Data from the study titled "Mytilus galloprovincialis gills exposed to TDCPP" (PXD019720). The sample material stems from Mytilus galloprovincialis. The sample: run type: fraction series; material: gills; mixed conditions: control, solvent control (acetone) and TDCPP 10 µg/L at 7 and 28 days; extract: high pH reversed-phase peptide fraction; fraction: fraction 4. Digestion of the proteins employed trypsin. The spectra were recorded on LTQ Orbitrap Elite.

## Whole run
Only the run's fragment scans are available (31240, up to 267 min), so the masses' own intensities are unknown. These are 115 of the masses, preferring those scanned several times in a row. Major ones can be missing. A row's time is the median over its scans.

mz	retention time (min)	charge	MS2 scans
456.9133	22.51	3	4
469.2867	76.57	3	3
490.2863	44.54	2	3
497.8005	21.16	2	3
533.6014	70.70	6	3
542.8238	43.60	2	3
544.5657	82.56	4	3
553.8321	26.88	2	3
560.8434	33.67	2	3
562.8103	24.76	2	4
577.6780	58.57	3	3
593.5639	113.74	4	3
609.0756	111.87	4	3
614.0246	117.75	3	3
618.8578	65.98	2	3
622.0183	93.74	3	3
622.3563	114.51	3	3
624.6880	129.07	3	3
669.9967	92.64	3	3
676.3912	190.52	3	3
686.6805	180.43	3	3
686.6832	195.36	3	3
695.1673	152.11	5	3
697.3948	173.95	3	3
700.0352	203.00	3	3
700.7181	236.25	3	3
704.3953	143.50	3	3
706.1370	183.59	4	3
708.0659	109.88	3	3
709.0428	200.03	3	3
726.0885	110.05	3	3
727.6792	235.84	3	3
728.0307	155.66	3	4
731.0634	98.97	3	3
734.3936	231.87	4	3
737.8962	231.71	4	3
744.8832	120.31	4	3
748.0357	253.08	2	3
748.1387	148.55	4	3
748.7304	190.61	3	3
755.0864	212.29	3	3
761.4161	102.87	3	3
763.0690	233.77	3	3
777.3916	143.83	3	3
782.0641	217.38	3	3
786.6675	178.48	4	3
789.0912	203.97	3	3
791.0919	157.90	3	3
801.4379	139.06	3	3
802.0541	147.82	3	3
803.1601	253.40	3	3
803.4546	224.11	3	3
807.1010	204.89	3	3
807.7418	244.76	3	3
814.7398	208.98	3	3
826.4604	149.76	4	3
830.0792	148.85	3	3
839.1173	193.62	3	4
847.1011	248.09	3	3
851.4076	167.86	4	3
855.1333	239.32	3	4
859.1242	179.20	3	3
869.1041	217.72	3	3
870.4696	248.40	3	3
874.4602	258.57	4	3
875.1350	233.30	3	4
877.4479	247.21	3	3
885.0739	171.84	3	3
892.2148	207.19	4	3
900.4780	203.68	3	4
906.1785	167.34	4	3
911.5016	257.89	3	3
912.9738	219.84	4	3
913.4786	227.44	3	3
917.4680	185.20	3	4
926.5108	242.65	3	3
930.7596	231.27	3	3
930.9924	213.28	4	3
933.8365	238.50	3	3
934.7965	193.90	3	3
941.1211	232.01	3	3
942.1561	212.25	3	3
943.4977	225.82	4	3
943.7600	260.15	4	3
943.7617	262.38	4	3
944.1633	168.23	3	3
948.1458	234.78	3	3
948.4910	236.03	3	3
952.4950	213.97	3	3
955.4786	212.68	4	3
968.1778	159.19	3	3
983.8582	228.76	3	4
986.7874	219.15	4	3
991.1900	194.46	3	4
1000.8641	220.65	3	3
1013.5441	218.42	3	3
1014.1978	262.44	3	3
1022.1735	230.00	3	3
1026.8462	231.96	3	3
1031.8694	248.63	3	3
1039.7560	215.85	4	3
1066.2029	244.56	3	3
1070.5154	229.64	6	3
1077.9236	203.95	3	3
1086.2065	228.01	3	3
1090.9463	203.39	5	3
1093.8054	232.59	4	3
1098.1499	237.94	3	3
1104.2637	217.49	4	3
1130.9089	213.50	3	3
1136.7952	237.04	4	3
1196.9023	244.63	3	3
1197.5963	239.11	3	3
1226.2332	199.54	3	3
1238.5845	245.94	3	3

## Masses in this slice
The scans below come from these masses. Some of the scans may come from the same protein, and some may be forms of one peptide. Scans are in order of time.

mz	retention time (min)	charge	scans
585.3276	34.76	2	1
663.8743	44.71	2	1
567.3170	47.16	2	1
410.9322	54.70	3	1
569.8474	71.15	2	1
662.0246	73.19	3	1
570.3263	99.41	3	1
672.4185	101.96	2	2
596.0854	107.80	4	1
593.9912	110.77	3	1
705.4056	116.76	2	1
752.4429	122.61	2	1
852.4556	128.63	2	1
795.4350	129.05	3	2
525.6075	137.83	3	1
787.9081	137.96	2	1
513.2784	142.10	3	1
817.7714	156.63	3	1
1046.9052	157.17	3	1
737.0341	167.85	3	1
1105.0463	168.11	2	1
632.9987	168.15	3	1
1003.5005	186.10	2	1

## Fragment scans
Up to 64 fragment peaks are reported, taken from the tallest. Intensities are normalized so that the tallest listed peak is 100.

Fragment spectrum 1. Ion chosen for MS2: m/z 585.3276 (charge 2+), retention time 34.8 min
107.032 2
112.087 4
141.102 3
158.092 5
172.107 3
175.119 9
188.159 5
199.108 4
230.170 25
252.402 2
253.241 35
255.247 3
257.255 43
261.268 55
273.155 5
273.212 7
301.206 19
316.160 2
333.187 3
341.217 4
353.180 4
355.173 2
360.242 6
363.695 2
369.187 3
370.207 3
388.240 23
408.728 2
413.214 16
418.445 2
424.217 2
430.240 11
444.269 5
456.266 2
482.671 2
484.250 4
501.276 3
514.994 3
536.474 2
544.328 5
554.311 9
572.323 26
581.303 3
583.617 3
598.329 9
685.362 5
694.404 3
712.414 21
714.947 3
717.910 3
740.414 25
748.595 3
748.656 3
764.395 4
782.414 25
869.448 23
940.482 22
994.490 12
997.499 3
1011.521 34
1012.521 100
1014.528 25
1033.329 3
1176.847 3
Best hit: (tmt)-ASPSPAPTGR
Reliability: confident
Fragment matches: 112.087 is imm. R-NH3, 158.092 is y1-NH3, 175.119 is y1, 230.170 is cleaved tag, 273.212 is a1, 301.206 is b1, 316.160 is y3-NH3, 333.187 is y3, 353.180 is internal PSPA, 360.242 is a2, 388.240 is b2, 413.214 is y4-NH3, 424.217 is internal PAPTG, 430.240 is y4, 484.250 is y5-NH3, 501.276 is y5, 544.328 is a4, 554.311 is b4-H2O, 572.323 is b4, 581.303 is y6-NH3, 598.329 is y6, 685.362 is y7, 712.414 is a6, 740.414 is b6, 782.414 is y8, 869.448 is y9

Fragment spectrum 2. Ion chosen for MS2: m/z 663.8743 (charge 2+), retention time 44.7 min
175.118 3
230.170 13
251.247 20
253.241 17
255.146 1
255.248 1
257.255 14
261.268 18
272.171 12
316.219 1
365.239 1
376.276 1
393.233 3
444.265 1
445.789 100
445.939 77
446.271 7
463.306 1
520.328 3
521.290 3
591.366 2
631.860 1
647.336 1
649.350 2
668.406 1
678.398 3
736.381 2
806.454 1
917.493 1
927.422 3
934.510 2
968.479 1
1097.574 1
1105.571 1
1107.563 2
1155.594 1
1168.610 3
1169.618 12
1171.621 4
Best hit: (tmt)-YQQSAGSK(tmt)
Reliability: probable
Fragment matches: 230.170 is cleaved tag, 365.239 is a1, 376.276 is y1, 393.233 is b1, 463.306 is y2, 520.328 is y3, 521.290 is b2, 591.366 is y4, 649.350 is b3, 678.398 is y5, 736.381 is b4, 806.454 is y6, 917.493 is y7-NH3, 934.510 is y7

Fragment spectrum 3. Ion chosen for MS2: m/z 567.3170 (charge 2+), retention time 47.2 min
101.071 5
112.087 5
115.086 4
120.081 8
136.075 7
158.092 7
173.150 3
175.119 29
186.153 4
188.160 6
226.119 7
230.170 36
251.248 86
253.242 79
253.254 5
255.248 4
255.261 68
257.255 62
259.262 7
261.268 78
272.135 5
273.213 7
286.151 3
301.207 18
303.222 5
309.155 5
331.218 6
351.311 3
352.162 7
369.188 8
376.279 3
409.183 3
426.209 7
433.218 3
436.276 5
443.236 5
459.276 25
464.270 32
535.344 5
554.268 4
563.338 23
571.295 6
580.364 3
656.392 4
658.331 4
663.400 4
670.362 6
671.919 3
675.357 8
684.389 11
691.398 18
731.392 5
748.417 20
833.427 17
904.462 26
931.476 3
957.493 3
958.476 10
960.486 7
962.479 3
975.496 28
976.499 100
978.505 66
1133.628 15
Best hit: (tmt)-AYVQGPNR
Reliability: confident
Fragment matches: 101.071 is imm. Q, 112.087 is imm. R-NH3, 136.075 is imm. Y, 158.092 is y1-NH3, 175.119 is y1, 230.170 is cleaved tag, 272.135 is y2-NH3, 273.213 is a1, 286.151 is y5(2+), 301.207 is b1, 369.188 is y3-NH3, 426.209 is y4-NH3, 436.276 is a2, 443.236 is y4, 464.270 is b2, 535.344 is a3, 554.268 is y5-NH3, 563.338 is b3, 571.295 is y5, 663.400 is a4, 670.362 is y6, 691.398 is b4, 731.392 is b5-NH3, 748.417 is b5, 833.427 is y7, 1133.628 is precursor

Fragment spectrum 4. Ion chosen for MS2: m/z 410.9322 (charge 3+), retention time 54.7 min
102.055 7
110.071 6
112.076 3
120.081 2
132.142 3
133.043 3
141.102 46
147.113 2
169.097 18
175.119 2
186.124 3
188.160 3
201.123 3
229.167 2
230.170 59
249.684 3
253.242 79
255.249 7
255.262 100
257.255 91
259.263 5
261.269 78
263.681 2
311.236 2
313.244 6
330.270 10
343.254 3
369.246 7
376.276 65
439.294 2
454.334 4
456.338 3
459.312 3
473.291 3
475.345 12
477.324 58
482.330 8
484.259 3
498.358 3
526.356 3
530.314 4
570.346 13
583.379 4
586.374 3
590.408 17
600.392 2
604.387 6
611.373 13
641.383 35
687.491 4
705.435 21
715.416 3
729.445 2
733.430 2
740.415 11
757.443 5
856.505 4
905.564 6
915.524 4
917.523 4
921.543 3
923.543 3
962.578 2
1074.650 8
Best hit: APK(tmt)VETK(tmt)
Reliability: probable
Fragment matches: 102.055 is imm. E, 141.102 is a2, 169.097 is b2, 230.170 is cleaved tag, 263.681 is b3(2+), 376.276 is y1, 459.312 is y2-H2O, 477.324 is y2, 498.358 is a3, 526.356 is b3, 586.374 is internal K(tmt)VE, 705.435 is y4

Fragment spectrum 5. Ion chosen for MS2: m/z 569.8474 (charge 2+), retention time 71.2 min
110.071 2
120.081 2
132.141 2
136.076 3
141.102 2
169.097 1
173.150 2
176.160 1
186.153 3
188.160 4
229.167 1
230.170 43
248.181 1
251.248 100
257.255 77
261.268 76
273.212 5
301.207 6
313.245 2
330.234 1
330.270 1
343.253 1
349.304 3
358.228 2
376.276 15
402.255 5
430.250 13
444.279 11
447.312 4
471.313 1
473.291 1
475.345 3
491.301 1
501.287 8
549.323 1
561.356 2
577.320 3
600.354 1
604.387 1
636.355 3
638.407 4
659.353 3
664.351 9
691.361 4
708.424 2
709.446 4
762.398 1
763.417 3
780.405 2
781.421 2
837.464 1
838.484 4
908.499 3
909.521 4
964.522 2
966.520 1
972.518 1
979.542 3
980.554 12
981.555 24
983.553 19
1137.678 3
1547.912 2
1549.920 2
Best hit: unknown

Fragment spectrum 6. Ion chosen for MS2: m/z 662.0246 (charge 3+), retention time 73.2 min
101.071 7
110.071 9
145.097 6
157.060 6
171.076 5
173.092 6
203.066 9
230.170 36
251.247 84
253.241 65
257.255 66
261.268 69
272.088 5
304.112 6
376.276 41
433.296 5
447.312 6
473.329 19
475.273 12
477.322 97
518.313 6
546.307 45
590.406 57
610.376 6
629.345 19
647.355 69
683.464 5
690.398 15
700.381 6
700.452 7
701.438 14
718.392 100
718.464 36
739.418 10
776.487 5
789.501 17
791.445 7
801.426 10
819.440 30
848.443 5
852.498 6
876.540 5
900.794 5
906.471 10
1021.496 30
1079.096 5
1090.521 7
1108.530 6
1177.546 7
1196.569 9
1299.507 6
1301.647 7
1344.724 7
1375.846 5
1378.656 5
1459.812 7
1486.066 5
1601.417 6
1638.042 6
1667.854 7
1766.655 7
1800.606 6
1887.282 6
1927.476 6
Best hit: (tmt)-GTSATATSDSSAQLTK(tmt)
Reliability: confident
Fragment matches: 101.071 is imm. Q, 145.097 is internal AT-CO, 173.092 is internal AT, 203.066 is internal SD, 230.170 is cleaved tag, 304.112 is internal TSD, 376.276 is y1, 475.273 is b3, 477.322 is y2, 518.313 is a4, 546.307 is b4, 590.406 is y3, 629.345 is b5-H2O, 647.355 is b5, 690.398 is a6, 700.381 is b6-H2O, 700.452 is y4-H2O, 701.438 is y4-NH3, 718.392 is b6, 718.464 is y4, 789.501 is y5, 791.445 is a7, 801.426 is b7-H2O, 819.440 is b7, 876.540 is y6, 906.471 is b8, 1021.496 is b9, 1090.521 is b10-H2O, 1108.530 is b10, 1177.546 is b11-H2O

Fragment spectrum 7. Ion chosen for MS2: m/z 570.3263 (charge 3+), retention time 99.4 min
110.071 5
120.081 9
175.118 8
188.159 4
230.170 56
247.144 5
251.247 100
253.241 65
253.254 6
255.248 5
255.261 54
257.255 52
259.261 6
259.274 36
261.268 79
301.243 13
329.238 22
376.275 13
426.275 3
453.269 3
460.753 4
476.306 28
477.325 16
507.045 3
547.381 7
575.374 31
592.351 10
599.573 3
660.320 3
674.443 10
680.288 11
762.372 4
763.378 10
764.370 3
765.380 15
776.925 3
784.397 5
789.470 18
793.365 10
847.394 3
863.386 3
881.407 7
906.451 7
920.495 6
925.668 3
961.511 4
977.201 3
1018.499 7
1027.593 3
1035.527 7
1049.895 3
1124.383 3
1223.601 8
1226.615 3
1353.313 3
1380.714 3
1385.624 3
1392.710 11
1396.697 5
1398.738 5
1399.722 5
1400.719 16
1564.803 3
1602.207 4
Best hit: (tmt)-VFVVN(deam)GDRDTK(tmt)
Reliability: confident
Fragment matches: 120.081 is imm. F, 230.170 is cleaved tag, 301.243 is a1, 329.238 is b1, 376.275 is y1, 460.753 is y6(2+), 476.306 is b2, 477.325 is y2, 547.381 is a3, 575.374 is b3, 592.351 is y3, 674.443 is b4, 789.470 is b5, 920.495 is y6, 961.511 is b7, 1018.499 is y7-NH3, 1035.527 is y7

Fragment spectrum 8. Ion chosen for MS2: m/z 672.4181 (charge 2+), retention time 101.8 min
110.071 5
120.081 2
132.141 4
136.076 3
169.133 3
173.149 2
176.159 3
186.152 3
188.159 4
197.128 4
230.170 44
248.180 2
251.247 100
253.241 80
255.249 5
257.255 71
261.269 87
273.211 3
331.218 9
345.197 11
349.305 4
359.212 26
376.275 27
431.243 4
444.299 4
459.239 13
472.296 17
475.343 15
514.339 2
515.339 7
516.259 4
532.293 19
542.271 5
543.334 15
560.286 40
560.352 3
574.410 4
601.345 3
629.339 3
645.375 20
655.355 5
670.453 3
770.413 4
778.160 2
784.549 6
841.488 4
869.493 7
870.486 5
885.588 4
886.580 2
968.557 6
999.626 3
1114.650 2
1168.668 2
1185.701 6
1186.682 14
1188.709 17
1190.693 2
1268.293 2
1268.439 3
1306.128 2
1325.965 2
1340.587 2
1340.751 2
Best hit: (tmt)-DNTLPVVK(tmt)
Reliability: confident
Fragment matches: 230.170 is cleaved tag, 345.197 is b1, 376.275 is y1, 431.243 is a2, 459.239 is b2, 475.343 is y2, 532.293 is a3, 542.271 is b3-H2O, 560.286 is b3, 574.410 is y3, 655.355 is b4-H2O, 784.549 is y5, 869.493 is b6, 885.588 is y6, 968.557 is b7

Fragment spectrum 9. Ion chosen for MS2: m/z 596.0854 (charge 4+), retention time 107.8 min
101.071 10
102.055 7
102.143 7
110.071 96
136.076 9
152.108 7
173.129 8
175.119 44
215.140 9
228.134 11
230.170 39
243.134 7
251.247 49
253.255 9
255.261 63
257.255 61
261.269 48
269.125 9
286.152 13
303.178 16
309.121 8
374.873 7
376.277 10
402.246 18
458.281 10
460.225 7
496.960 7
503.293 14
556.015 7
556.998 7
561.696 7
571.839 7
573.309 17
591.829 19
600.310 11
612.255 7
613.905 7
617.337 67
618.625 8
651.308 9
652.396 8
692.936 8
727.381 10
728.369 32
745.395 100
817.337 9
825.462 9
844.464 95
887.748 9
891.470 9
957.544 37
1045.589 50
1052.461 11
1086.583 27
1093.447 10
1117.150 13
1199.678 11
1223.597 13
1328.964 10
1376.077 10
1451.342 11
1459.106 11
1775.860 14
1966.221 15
Best hit: (tmt)-DLDK(tmt)DHLEIVQNTVQR
Reliability: confident
Fragment matches: 101.071 is imm. Q, 102.055 is imm. E, 110.071 is imm. H, 175.119 is y1, 215.140 is internal LE-CO, 228.134 is internal VQ, 230.170 is cleaved tag, 243.134 is internal LE, 286.152 is y2-NH3, 303.178 is y2, 402.246 is y3, 458.281 is b2, 503.293 is y4, 573.309 is b3, 591.829 is b6(2+), 600.310 is y5-NH3, 617.337 is y5, 727.381 is y6-H2O, 728.369 is y6-NH3, 745.395 is y6, 844.464 is y7, 957.544 is y8, 1045.589 is b5, 1086.583 is y9, 1199.678 is y10

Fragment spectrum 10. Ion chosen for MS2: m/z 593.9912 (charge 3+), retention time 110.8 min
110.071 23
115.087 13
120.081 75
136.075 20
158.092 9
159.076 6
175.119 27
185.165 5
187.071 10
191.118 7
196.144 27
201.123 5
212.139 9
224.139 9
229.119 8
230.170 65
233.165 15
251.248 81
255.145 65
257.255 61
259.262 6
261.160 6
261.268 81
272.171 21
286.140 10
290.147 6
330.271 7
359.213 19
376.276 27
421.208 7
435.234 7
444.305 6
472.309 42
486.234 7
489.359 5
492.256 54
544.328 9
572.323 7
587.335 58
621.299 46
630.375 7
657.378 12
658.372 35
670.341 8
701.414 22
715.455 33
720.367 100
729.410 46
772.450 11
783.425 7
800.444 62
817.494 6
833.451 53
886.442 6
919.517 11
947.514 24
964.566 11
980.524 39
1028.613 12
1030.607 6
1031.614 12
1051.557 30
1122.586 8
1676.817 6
Best hit: NK(tmt)DAAAFIVEGYPR
Reliability: confident
Fragment matches: 120.081 is imm. F, 136.075 is imm. Y, 158.092 is y1-NH3, 159.076 is internal DA-CO, 175.119 is y1, 187.071 is internal DA, 201.123 is internal VE-CO, 229.119 is internal VE, 230.170 is cleaved tag, 233.165 is internal FI-CO, 255.145 is y2-NH3, 261.160 is internal FI, 272.171 is y2, 286.140 is internal VEG, 435.234 is y3, 472.309 is b2, 492.256 is y4, 544.328 is internal K(tmt)DA, 587.335 is b3, 621.299 is y5, 630.375 is a4, 658.372 is b4, 701.414 is a5, 720.367 is y6, 729.410 is b5, 772.450 is a6, 783.425 is b6-NH3, 800.444 is b6, 833.451 is y7, 919.517 is a7, 947.514 is b7, 980.524 is y8, 1051.557 is y9, 1122.586 is y10

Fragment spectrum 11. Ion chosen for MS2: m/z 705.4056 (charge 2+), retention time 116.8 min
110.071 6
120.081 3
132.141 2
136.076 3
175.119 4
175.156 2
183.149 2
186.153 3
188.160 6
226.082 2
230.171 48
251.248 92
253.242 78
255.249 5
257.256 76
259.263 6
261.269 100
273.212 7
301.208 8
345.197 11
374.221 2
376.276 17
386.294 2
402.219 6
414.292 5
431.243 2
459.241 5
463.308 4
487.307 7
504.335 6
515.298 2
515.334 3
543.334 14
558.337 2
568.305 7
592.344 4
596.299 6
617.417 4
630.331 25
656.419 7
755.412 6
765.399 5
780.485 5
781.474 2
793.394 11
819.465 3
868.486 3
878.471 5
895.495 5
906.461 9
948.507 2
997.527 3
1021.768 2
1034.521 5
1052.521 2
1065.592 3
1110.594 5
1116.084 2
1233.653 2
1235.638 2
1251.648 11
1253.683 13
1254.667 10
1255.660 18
Best hit: (tmt)-DGIDYLQK(tmt)
Reliability: probable
Fragment matches: 136.076 is imm. Y, 230.171 is cleaved tag, 345.197 is b1, 374.221 is a2, 376.276 is y1, 402.219 is b2, 487.307 is a3, 504.335 is y2, 515.298 is b3, 617.417 is y3, 630.331 is b4, 765.399 is a5, 780.485 is y4, 793.394 is b5, 878.471 is y5-NH3

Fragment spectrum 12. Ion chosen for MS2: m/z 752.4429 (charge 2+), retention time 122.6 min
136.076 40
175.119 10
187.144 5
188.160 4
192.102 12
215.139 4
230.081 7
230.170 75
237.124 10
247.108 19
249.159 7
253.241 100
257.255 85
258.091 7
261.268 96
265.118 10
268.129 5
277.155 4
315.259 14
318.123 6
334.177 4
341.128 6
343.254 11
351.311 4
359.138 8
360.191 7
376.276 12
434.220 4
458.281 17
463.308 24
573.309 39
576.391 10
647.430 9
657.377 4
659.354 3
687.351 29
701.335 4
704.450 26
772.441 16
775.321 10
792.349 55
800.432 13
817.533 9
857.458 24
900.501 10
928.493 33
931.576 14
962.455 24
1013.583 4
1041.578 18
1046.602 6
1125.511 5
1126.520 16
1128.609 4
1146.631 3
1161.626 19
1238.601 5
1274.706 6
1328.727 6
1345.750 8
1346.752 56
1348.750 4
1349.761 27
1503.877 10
Best hit: (tmt)-IDDNLGAISK(tmt)
Reliability: confident
Fragment matches: 230.170 is cleaved tag, 315.259 is a1, 343.254 is b1, 376.276 is y1, 458.281 is b2, 463.308 is y2, 573.309 is b3, 576.391 is y3, 647.430 is y4, 659.354 is a4, 687.351 is b4, 704.450 is y5, 772.441 is a5, 800.432 is b5, 817.533 is y6, 857.458 is b6, 900.501 is a7, 928.493 is b7, 931.576 is y7, 1013.583 is a8, 1041.578 is b8, 1046.602 is y8, 1128.609 is b9, 1161.626 is y9, 1503.877 is precursor

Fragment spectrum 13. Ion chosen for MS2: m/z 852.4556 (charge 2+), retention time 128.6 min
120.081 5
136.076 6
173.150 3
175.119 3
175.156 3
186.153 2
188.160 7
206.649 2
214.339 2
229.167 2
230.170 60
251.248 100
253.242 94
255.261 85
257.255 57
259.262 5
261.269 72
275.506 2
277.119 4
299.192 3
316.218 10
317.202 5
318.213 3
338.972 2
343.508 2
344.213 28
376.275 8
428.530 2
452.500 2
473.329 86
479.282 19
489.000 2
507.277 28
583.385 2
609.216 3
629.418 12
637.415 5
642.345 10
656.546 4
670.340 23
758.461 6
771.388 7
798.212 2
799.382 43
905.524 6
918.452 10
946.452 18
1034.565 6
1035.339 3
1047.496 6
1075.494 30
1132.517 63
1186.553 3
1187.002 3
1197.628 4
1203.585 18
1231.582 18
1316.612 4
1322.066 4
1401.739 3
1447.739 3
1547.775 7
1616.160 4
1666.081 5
Best hit: (tmt)-NYYEFEGVPK(tmt)
Reliability: confident
Fragment matches: 120.081 is imm. F, 136.076 is imm. Y, 230.170 is cleaved tag, 277.119 is internal EF, 316.218 is a1, 344.213 is b1, 376.275 is y1, 473.329 is y2, 479.282 is a2, 507.277 is b2, 629.418 is y4, 642.345 is a3, 670.340 is b3, 758.461 is y5, 771.388 is a4, 799.382 is b4, 905.524 is y6, 918.452 is a5, 946.452 is b5, 1034.565 is y7, 1047.496 is a6, 1075.494 is b6, 1132.517 is b7, 1197.628 is y8, 1203.585 is a8, 1231.582 is b8

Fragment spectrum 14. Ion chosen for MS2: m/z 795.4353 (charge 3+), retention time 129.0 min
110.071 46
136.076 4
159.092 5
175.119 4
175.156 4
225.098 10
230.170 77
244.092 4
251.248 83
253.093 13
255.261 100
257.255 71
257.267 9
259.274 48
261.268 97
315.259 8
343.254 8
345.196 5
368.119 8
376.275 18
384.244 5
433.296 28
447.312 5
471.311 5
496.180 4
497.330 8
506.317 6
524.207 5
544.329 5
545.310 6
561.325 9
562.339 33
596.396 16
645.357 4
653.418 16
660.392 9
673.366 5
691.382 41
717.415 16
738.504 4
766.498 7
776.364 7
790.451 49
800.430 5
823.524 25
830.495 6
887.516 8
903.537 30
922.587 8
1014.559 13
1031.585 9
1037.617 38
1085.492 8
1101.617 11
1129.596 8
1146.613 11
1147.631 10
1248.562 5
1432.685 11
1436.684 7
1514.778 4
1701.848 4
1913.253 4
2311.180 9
Best hit: (tmt)-M(ox)ALVGLGVDHDQLVEEGK(tmt)
Reliability: confident
Fragment matches: 110.071 is imm. H, 230.170 is cleaved tag, 368.119 is internal DHD, 376.275 is y1, 384.244 is b2-CH4SO, 433.296 is y2, 496.180 is internal DHDQ, 497.330 is b3-CH4SO, 544.329 is y3-H2O, 545.310 is y3-NH3, 561.325 is b3, 562.339 is y3, 596.396 is b4-CH4SO, 653.418 is b5-CH4SO, 660.392 is b4, 673.366 is y4-H2O, 691.382 is y4, 717.415 is b5, 766.498 is b6-CH4SO, 790.451 is y5, 823.524 is b7-CH4SO, 830.495 is b6, 887.516 is b7, 903.537 is y6, 922.587 is b8-CH4SO, 1014.559 is y7-NH3, 1031.585 is y7, 1037.617 is b9-CH4SO, 1101.617 is b9, 1129.596 is y8-NH3, 1146.613 is y8

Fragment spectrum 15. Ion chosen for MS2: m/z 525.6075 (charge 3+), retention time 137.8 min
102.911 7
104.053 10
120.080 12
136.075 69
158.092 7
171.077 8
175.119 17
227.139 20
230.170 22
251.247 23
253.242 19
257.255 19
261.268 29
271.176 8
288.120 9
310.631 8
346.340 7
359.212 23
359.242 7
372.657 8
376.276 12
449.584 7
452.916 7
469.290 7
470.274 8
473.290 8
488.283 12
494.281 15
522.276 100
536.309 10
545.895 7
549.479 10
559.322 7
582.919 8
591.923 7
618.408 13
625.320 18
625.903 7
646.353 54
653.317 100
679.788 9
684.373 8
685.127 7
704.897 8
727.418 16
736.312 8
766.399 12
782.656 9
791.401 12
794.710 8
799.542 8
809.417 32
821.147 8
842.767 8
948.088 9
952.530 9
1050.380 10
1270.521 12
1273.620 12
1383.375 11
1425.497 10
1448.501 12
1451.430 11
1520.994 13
Best hit: (tmt)-EYMIYSAEALR
Reliability: confident
Fragment matches: 104.053 is imm. M, 136.075 is imm. Y, 158.092 is y1-NH3, 175.119 is y1, 230.170 is cleaved tag, 271.176 is y2-NH3, 288.120 is internal SAE, 359.212 is b1, 359.242 is y3, 470.274 is y4-H2O, 488.283 is y4, 494.281 is a2, 522.276 is b2, 559.322 is y5, 625.320 is a3, 646.353 is y6, 653.317 is b3, 766.399 is b4, 791.401 is y7-H2O, 809.417 is y7

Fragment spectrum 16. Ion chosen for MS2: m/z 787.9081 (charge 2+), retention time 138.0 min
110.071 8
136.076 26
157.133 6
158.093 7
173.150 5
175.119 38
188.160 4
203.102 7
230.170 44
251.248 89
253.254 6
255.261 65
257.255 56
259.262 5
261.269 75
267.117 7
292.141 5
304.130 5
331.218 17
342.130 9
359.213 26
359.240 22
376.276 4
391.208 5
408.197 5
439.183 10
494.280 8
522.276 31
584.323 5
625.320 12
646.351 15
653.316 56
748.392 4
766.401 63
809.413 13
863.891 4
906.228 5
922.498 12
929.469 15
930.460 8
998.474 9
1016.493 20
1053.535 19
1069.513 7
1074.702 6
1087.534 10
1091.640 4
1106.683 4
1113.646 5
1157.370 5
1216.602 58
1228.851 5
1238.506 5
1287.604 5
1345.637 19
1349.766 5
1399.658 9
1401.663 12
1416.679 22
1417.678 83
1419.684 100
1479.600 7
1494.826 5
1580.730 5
Same neutral mass as scan 15, in a different charge state and at about the same time. Recurring here: that scan's b1, b2, b3, b4, y1, y3, y6 and y7.
Best hit: (tmt)-EYMIYSAEALR
Reliability: confident
Fragment matches: 136.076 is imm. Y, 158.093 is y1-NH3, 175.119 is y1, 230.170 is cleaved tag, 331.218 is a1, 359.213 is b1, 359.240 is y3, 408.197 is internal YMI, 494.280 is a2, 522.276 is b2, 625.320 is a3, 646.351 is y6, 653.316 is b3, 748.392 is b4-H2O, 766.401 is b4, 809.413 is y7, 922.498 is y8, 929.469 is b5, 1016.493 is b6, 1053.535 is y9, 1069.513 is b7-H2O, 1087.534 is b7, 1216.602 is y10, 1287.604 is b9

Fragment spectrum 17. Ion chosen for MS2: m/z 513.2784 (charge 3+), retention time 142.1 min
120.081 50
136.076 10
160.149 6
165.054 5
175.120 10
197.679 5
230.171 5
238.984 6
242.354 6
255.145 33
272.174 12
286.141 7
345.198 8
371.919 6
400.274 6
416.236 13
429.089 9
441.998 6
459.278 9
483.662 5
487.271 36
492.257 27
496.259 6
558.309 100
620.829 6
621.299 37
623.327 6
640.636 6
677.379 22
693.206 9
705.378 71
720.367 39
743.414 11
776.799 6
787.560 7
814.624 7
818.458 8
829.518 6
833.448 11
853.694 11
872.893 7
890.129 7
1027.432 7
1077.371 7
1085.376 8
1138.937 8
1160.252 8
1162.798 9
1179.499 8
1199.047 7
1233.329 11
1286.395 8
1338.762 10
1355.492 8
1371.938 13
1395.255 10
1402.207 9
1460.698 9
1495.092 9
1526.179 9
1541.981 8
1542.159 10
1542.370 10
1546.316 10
Relative to scan 10, the neutral mass is about 242.14 Da lighter. Shared peaks include scan 10's y1, y2, y4, y5, y6 and y7. Moved by the same mass: that scan's b3 to 345.198 (b1 here), b4 to 416.236 (b2 here), b5 to 487.271 (b3 here), b6 to 558.309 (b4 here), b7 to 705.378 (b5 here).
Best hit: (tmt)-DAAAFIVEGYPR
Reliability: confident
Fragment matches: 120.081 is imm. F, 136.076 is imm. Y, 175.120 is y1, 230.171 is cleaved tag, 255.145 is y2-NH3, 272.174 is y2, 286.141 is internal VEG, 345.198 is b1, 416.236 is b2, 459.278 is a3, 487.271 is b3, 492.257 is y4, 558.309 is b4, 621.299 is y5, 677.379 is a5, 705.378 is b5, 720.367 is y6, 818.458 is b6, 833.448 is y7

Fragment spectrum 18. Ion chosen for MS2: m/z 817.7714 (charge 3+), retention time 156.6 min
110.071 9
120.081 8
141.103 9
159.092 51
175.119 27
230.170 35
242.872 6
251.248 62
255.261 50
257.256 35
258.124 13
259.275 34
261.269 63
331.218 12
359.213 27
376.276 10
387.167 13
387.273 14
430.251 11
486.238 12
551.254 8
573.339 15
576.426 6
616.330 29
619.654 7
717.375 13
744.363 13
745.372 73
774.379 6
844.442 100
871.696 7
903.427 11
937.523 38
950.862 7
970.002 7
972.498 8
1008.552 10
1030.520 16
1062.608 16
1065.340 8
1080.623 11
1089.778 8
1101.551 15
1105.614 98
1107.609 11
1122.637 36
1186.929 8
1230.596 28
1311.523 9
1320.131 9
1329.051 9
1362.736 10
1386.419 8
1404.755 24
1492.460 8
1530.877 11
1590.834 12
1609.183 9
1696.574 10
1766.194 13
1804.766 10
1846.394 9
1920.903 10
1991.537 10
Best hit: (tmt)-EAWEVWAEVPAPQRGEIVR
Reliability: confident
Fragment matches: 159.092 is imm. W, 175.119 is y1, 230.170 is cleaved tag, 258.124 is internal AW, 331.218 is a1, 359.213 is b1, 387.167 is internal AWE, 387.273 is y3, 430.251 is b2, 486.238 is internal AWEV, 573.339 is y5, 616.330 is b3, 717.375 is a4, 745.372 is b4, 844.442 is b5, 937.523 is y8-NH3, 1008.552 is y9-NH3, 1030.520 is b6, 1101.551 is b7, 1105.614 is y10-NH3, 1122.637 is y10, 1230.596 is b8, 1404.755 is y13-NH3, 1590.834 is y14-NH3

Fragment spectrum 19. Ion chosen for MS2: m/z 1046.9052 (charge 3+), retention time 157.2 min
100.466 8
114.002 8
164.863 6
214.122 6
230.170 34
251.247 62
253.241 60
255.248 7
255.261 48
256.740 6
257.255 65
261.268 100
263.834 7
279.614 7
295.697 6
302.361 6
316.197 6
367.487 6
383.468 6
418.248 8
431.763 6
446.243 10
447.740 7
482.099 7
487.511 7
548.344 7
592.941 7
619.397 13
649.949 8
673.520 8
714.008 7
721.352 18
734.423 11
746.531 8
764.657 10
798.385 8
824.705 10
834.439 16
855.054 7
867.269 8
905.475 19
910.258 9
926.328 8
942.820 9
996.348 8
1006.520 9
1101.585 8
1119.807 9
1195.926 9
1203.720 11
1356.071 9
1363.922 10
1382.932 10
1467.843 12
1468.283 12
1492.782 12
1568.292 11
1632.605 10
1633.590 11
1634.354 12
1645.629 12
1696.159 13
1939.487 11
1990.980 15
Best hit: (tmt)-SETSSLATLANK(tmt)EVEDASLDSGVK(tmt)
Reliability: probable
Fragment matches: 230.170 is cleaved tag, 418.248 is a2, 446.243 is b2, 619.397 is y4, 721.352 is b5, 734.423 is y5, 834.439 is b6, 905.475 is b7, 1006.520 is b8

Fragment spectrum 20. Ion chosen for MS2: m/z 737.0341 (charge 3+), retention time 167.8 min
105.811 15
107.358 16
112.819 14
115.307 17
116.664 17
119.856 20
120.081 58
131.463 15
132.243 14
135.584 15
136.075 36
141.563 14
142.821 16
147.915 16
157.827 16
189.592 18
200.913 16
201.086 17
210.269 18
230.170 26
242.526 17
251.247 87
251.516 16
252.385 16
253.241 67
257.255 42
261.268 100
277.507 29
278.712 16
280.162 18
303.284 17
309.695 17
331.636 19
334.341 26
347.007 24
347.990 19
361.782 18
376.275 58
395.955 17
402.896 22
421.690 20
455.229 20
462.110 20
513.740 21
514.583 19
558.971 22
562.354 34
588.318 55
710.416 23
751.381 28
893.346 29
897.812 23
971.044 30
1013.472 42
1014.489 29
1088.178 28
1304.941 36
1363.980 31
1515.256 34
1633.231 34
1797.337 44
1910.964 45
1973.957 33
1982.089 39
Best hit: (tmt)-TQEYFDEGEATFWK(tmt)
Reliability: probable
Fragment matches: 120.081 is imm. F, 136.075 is imm. Y, 230.170 is cleaved tag, 376.275 is y1, 562.354 is y2, 588.318 is b3, 751.381 is b4, 1013.472 is b6

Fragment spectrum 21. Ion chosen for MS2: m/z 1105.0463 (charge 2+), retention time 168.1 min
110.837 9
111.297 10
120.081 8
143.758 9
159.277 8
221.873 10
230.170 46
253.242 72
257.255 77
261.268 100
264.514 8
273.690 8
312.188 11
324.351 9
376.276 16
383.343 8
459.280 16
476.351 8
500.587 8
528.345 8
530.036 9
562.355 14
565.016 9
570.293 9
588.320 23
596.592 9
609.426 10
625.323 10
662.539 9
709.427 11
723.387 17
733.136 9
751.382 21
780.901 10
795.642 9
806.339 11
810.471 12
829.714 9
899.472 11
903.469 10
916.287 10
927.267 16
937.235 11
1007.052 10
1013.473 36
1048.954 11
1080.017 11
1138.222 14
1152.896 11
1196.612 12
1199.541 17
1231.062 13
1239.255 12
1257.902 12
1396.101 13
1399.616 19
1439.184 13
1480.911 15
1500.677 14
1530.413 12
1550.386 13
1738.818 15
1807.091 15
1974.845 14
The same neutral mass as scan 20, in a different charge state and at about the same time. Recurring here: that scan's b3, b4, b6, y1 and y2.
Best hit: (tmt)-TQEYFDEGEATFWK(tmt)
Reliability: confident
Fragment matches: 120.081 is imm. F, 230.170 is cleaved tag, 376.276 is y1, 459.280 is b2, 562.355 is y2, 588.320 is b3, 709.427 is y3, 723.387 is a4, 751.382 is b4, 810.471 is y4, 1013.473 is b6, 1196.612 is y8, 1199.541 is b8, 1399.616 is b10, 1500.677 is b11

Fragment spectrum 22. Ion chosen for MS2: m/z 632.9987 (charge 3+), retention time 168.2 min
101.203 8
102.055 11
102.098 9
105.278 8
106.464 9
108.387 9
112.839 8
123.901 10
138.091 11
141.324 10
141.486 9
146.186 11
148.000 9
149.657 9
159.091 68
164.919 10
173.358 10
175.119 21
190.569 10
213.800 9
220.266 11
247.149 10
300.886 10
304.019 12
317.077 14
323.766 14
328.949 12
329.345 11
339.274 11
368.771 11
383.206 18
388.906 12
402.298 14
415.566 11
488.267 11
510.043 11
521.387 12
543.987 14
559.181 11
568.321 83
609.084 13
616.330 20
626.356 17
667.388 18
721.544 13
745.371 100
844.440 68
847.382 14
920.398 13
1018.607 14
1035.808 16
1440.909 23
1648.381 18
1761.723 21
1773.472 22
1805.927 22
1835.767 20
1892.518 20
Against scan 18, this peptide measures about 554.32 Da lighter. Recurring here: scan 18's b3, b4, b5 and y1. Shifted by that mass: that scan's y10 to 568.321 (y5 here).
Best hit: (tmt)-EAWEVWAEVPAPQR
Reliability: probable
Fragment matches: 102.055 is imm. E, 159.091 is imm. W, 175.119 is y1, 383.206 is y3-NH3, 568.321 is y5, 616.330 is b3, 667.388 is y6, 745.371 is b4, 844.440 is b5

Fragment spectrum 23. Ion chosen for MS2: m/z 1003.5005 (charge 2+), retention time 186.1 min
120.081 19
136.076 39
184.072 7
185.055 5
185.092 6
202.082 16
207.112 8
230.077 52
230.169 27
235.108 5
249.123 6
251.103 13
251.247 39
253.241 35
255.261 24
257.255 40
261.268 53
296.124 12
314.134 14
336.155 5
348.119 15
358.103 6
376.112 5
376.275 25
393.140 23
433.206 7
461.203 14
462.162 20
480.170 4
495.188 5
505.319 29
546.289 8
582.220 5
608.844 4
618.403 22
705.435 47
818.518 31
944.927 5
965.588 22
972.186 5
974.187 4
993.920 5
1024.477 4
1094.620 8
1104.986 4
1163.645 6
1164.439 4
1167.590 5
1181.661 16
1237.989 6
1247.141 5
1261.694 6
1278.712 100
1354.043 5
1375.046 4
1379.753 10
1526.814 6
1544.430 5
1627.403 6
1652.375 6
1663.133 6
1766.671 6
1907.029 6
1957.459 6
Best hit: NDYSFTPSEFLSLEK(tmt)
Reliability: confident
Fragment matches: 120.081 is imm. F, 136.076 is imm. Y, 185.092 is internal PS, 202.082 is a2, 207.112 is internal SF-CO, 230.077 is b2, 230.169 is cleaved tag, 235.108 is internal SF, 249.123 is internal FT, 251.103 is internal YS, 296.124 is internal PSE-H2O, 314.134 is internal PSE, 336.155 is internal SFT, 376.112 is b3-NH3, 376.275 is y1, 393.140 is b3, 433.206 is internal SFTP, 461.203 is internal PSEF, 462.162 is b4-H2O, 480.170 is b4, 505.319 is y2, 618.403 is y3, 705.435 is y4, 818.518 is y5, 965.588 is y6, 1094.620 is y7, 1163.645 is y8-H2O, 1181.661 is y8, 1261.694 is y9-NH3, 1278.712 is y9, 1379.753 is y10

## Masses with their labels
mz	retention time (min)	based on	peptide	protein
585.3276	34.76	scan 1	(tmt)-ASPSPAPTGR	Endonuclease/exonuclease/phosphatase domain-containing protein (A0A8B6C964)
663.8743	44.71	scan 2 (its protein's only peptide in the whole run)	(tmt)-YQQSAGSK(tmt)	Bardet-Biedl syndrome 7 protein homolog (A0A8B6DGB7) (rests on one peptide)
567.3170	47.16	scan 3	(tmt)-AYVQGPNR	Ubiquinol-cytochrome c reductase core subunit 2 (A0A8B6BL03)
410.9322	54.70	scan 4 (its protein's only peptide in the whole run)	APK(tmt)VETK(tmt)	Translation initiation factor 4E (A0A8B6BYL3) (rests on one peptide)
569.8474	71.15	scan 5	unassigned	-
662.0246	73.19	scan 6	(tmt)-GTSATATSDSSAQLTK(tmt)	Ubiquinol-cytochrome c reductase core subunit 2 (A0A8B6BL03)
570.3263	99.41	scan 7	(tmt)-VFVVN(deam)GDRDTK(tmt)	adenylate kinase (A0A8B6BEU5)
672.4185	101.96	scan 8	(tmt)-DNTLPVVK(tmt)	adenylate kinase (A0A8B6BEU5)
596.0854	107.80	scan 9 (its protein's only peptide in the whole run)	(tmt)-DLDK(tmt)DHLEIVQNTVQR	U2A'/phosphoprotein 32 family A C-terminal domain-containing protein (A0A8B6CT03) (rests on one peptide)
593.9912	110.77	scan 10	NK(tmt)DAAAFIVEGYPR	adenylate kinase (A0A8B6BEU5)
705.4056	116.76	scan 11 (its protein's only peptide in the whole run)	(tmt)-DGIDYLQK(tmt)	DNA-(apurinic or apyrimidinic site) endonuclease (A0A8B6E5F8) (rests on one peptide)
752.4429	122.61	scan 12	(tmt)-IDDNLGAISK(tmt)	adenylate kinase (A0A8B6BEU5)
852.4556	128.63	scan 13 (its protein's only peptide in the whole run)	(tmt)-NYYEFEGVPK(tmt)	Uncharacterized protein (A0A8B6HSY5) (rests on one peptide)
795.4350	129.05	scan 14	(tmt)-M(ox)ALVGLGVDHDQLVEEGK(tmt)	Ubiquinol-cytochrome c reductase core subunit 2 (A0A8B6BL03)
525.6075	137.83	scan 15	(tmt)-EYMIYSAEALR	Ubiquinol-cytochrome c reductase core subunit 2 (A0A8B6BL03)
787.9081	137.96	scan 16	(tmt)-EYMIYSAEALR	Ubiquinol-cytochrome c reductase core subunit 2 (A0A8B6BL03)
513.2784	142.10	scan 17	(tmt)-DAAAFIVEGYPR	adenylate kinase (A0A8B6BEU5)
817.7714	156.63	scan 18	(tmt)-EAWEVWAEVPAPQRGEIVR	aldehyde dehydrogenase (NAD(+)) (A0A8B6H615)
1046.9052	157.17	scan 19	(tmt)-SETSSLATLANK(tmt)EVEDASLDSGVK(tmt)	Endonuclease/exonuclease/phosphatase domain-containing protein (A0A8B6C964)
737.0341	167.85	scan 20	(tmt)-TQEYFDEGEATFWK(tmt)	Endonuclease/exonuclease/phosphatase domain-containing protein (A0A8B6C964)
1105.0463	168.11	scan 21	(tmt)-TQEYFDEGEATFWK(tmt)	Endonuclease/exonuclease/phosphatase domain-containing protein (A0A8B6C964)
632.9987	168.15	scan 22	(tmt)-EAWEVWAEVPAPQR	aldehyde dehydrogenase (NAD(+)) (A0A8B6H615)
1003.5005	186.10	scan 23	NDYSFTPSEFLSLEK(tmt)	Endonuclease/exonuclease/phosphatase domain-containing protein (A0A8B6C964)

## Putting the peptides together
- Scans 1, 19, 20, 21 and 23: 4 peptides of Endonuclease/exonuclease/phosphatase domain-containing protein (MGAL_10B017030, A0A8B6C964). These scans cover residues 52-61, 684-698, 746-759 and 768-791 of its 994 residues.
- Scans 3, 6, 14, 15 and 16: 4 peptides of Ubiquinol-cytochrome c reductase core subunit 2 (MGAL_10B022994, A0A8B6BL03). These scans cover residues 19-34, 116-126 and 221-246 of its 462 residues.
- Scans 7, 8, 10, 12 and 17: 5 peptides of adenylate kinase (MGAL_10B065799, A0A8B6BEU5). These scans cover residues 321-330, 337-344, 352-362 and 526-539 of its 1080 residues.
- Scans 18 and 22: 2 peptides of aldehyde dehydrogenase (NAD(+)) (MGAL_10B063889, A0A8B6H615). These scans cover residues 125-143 of its 392 residues.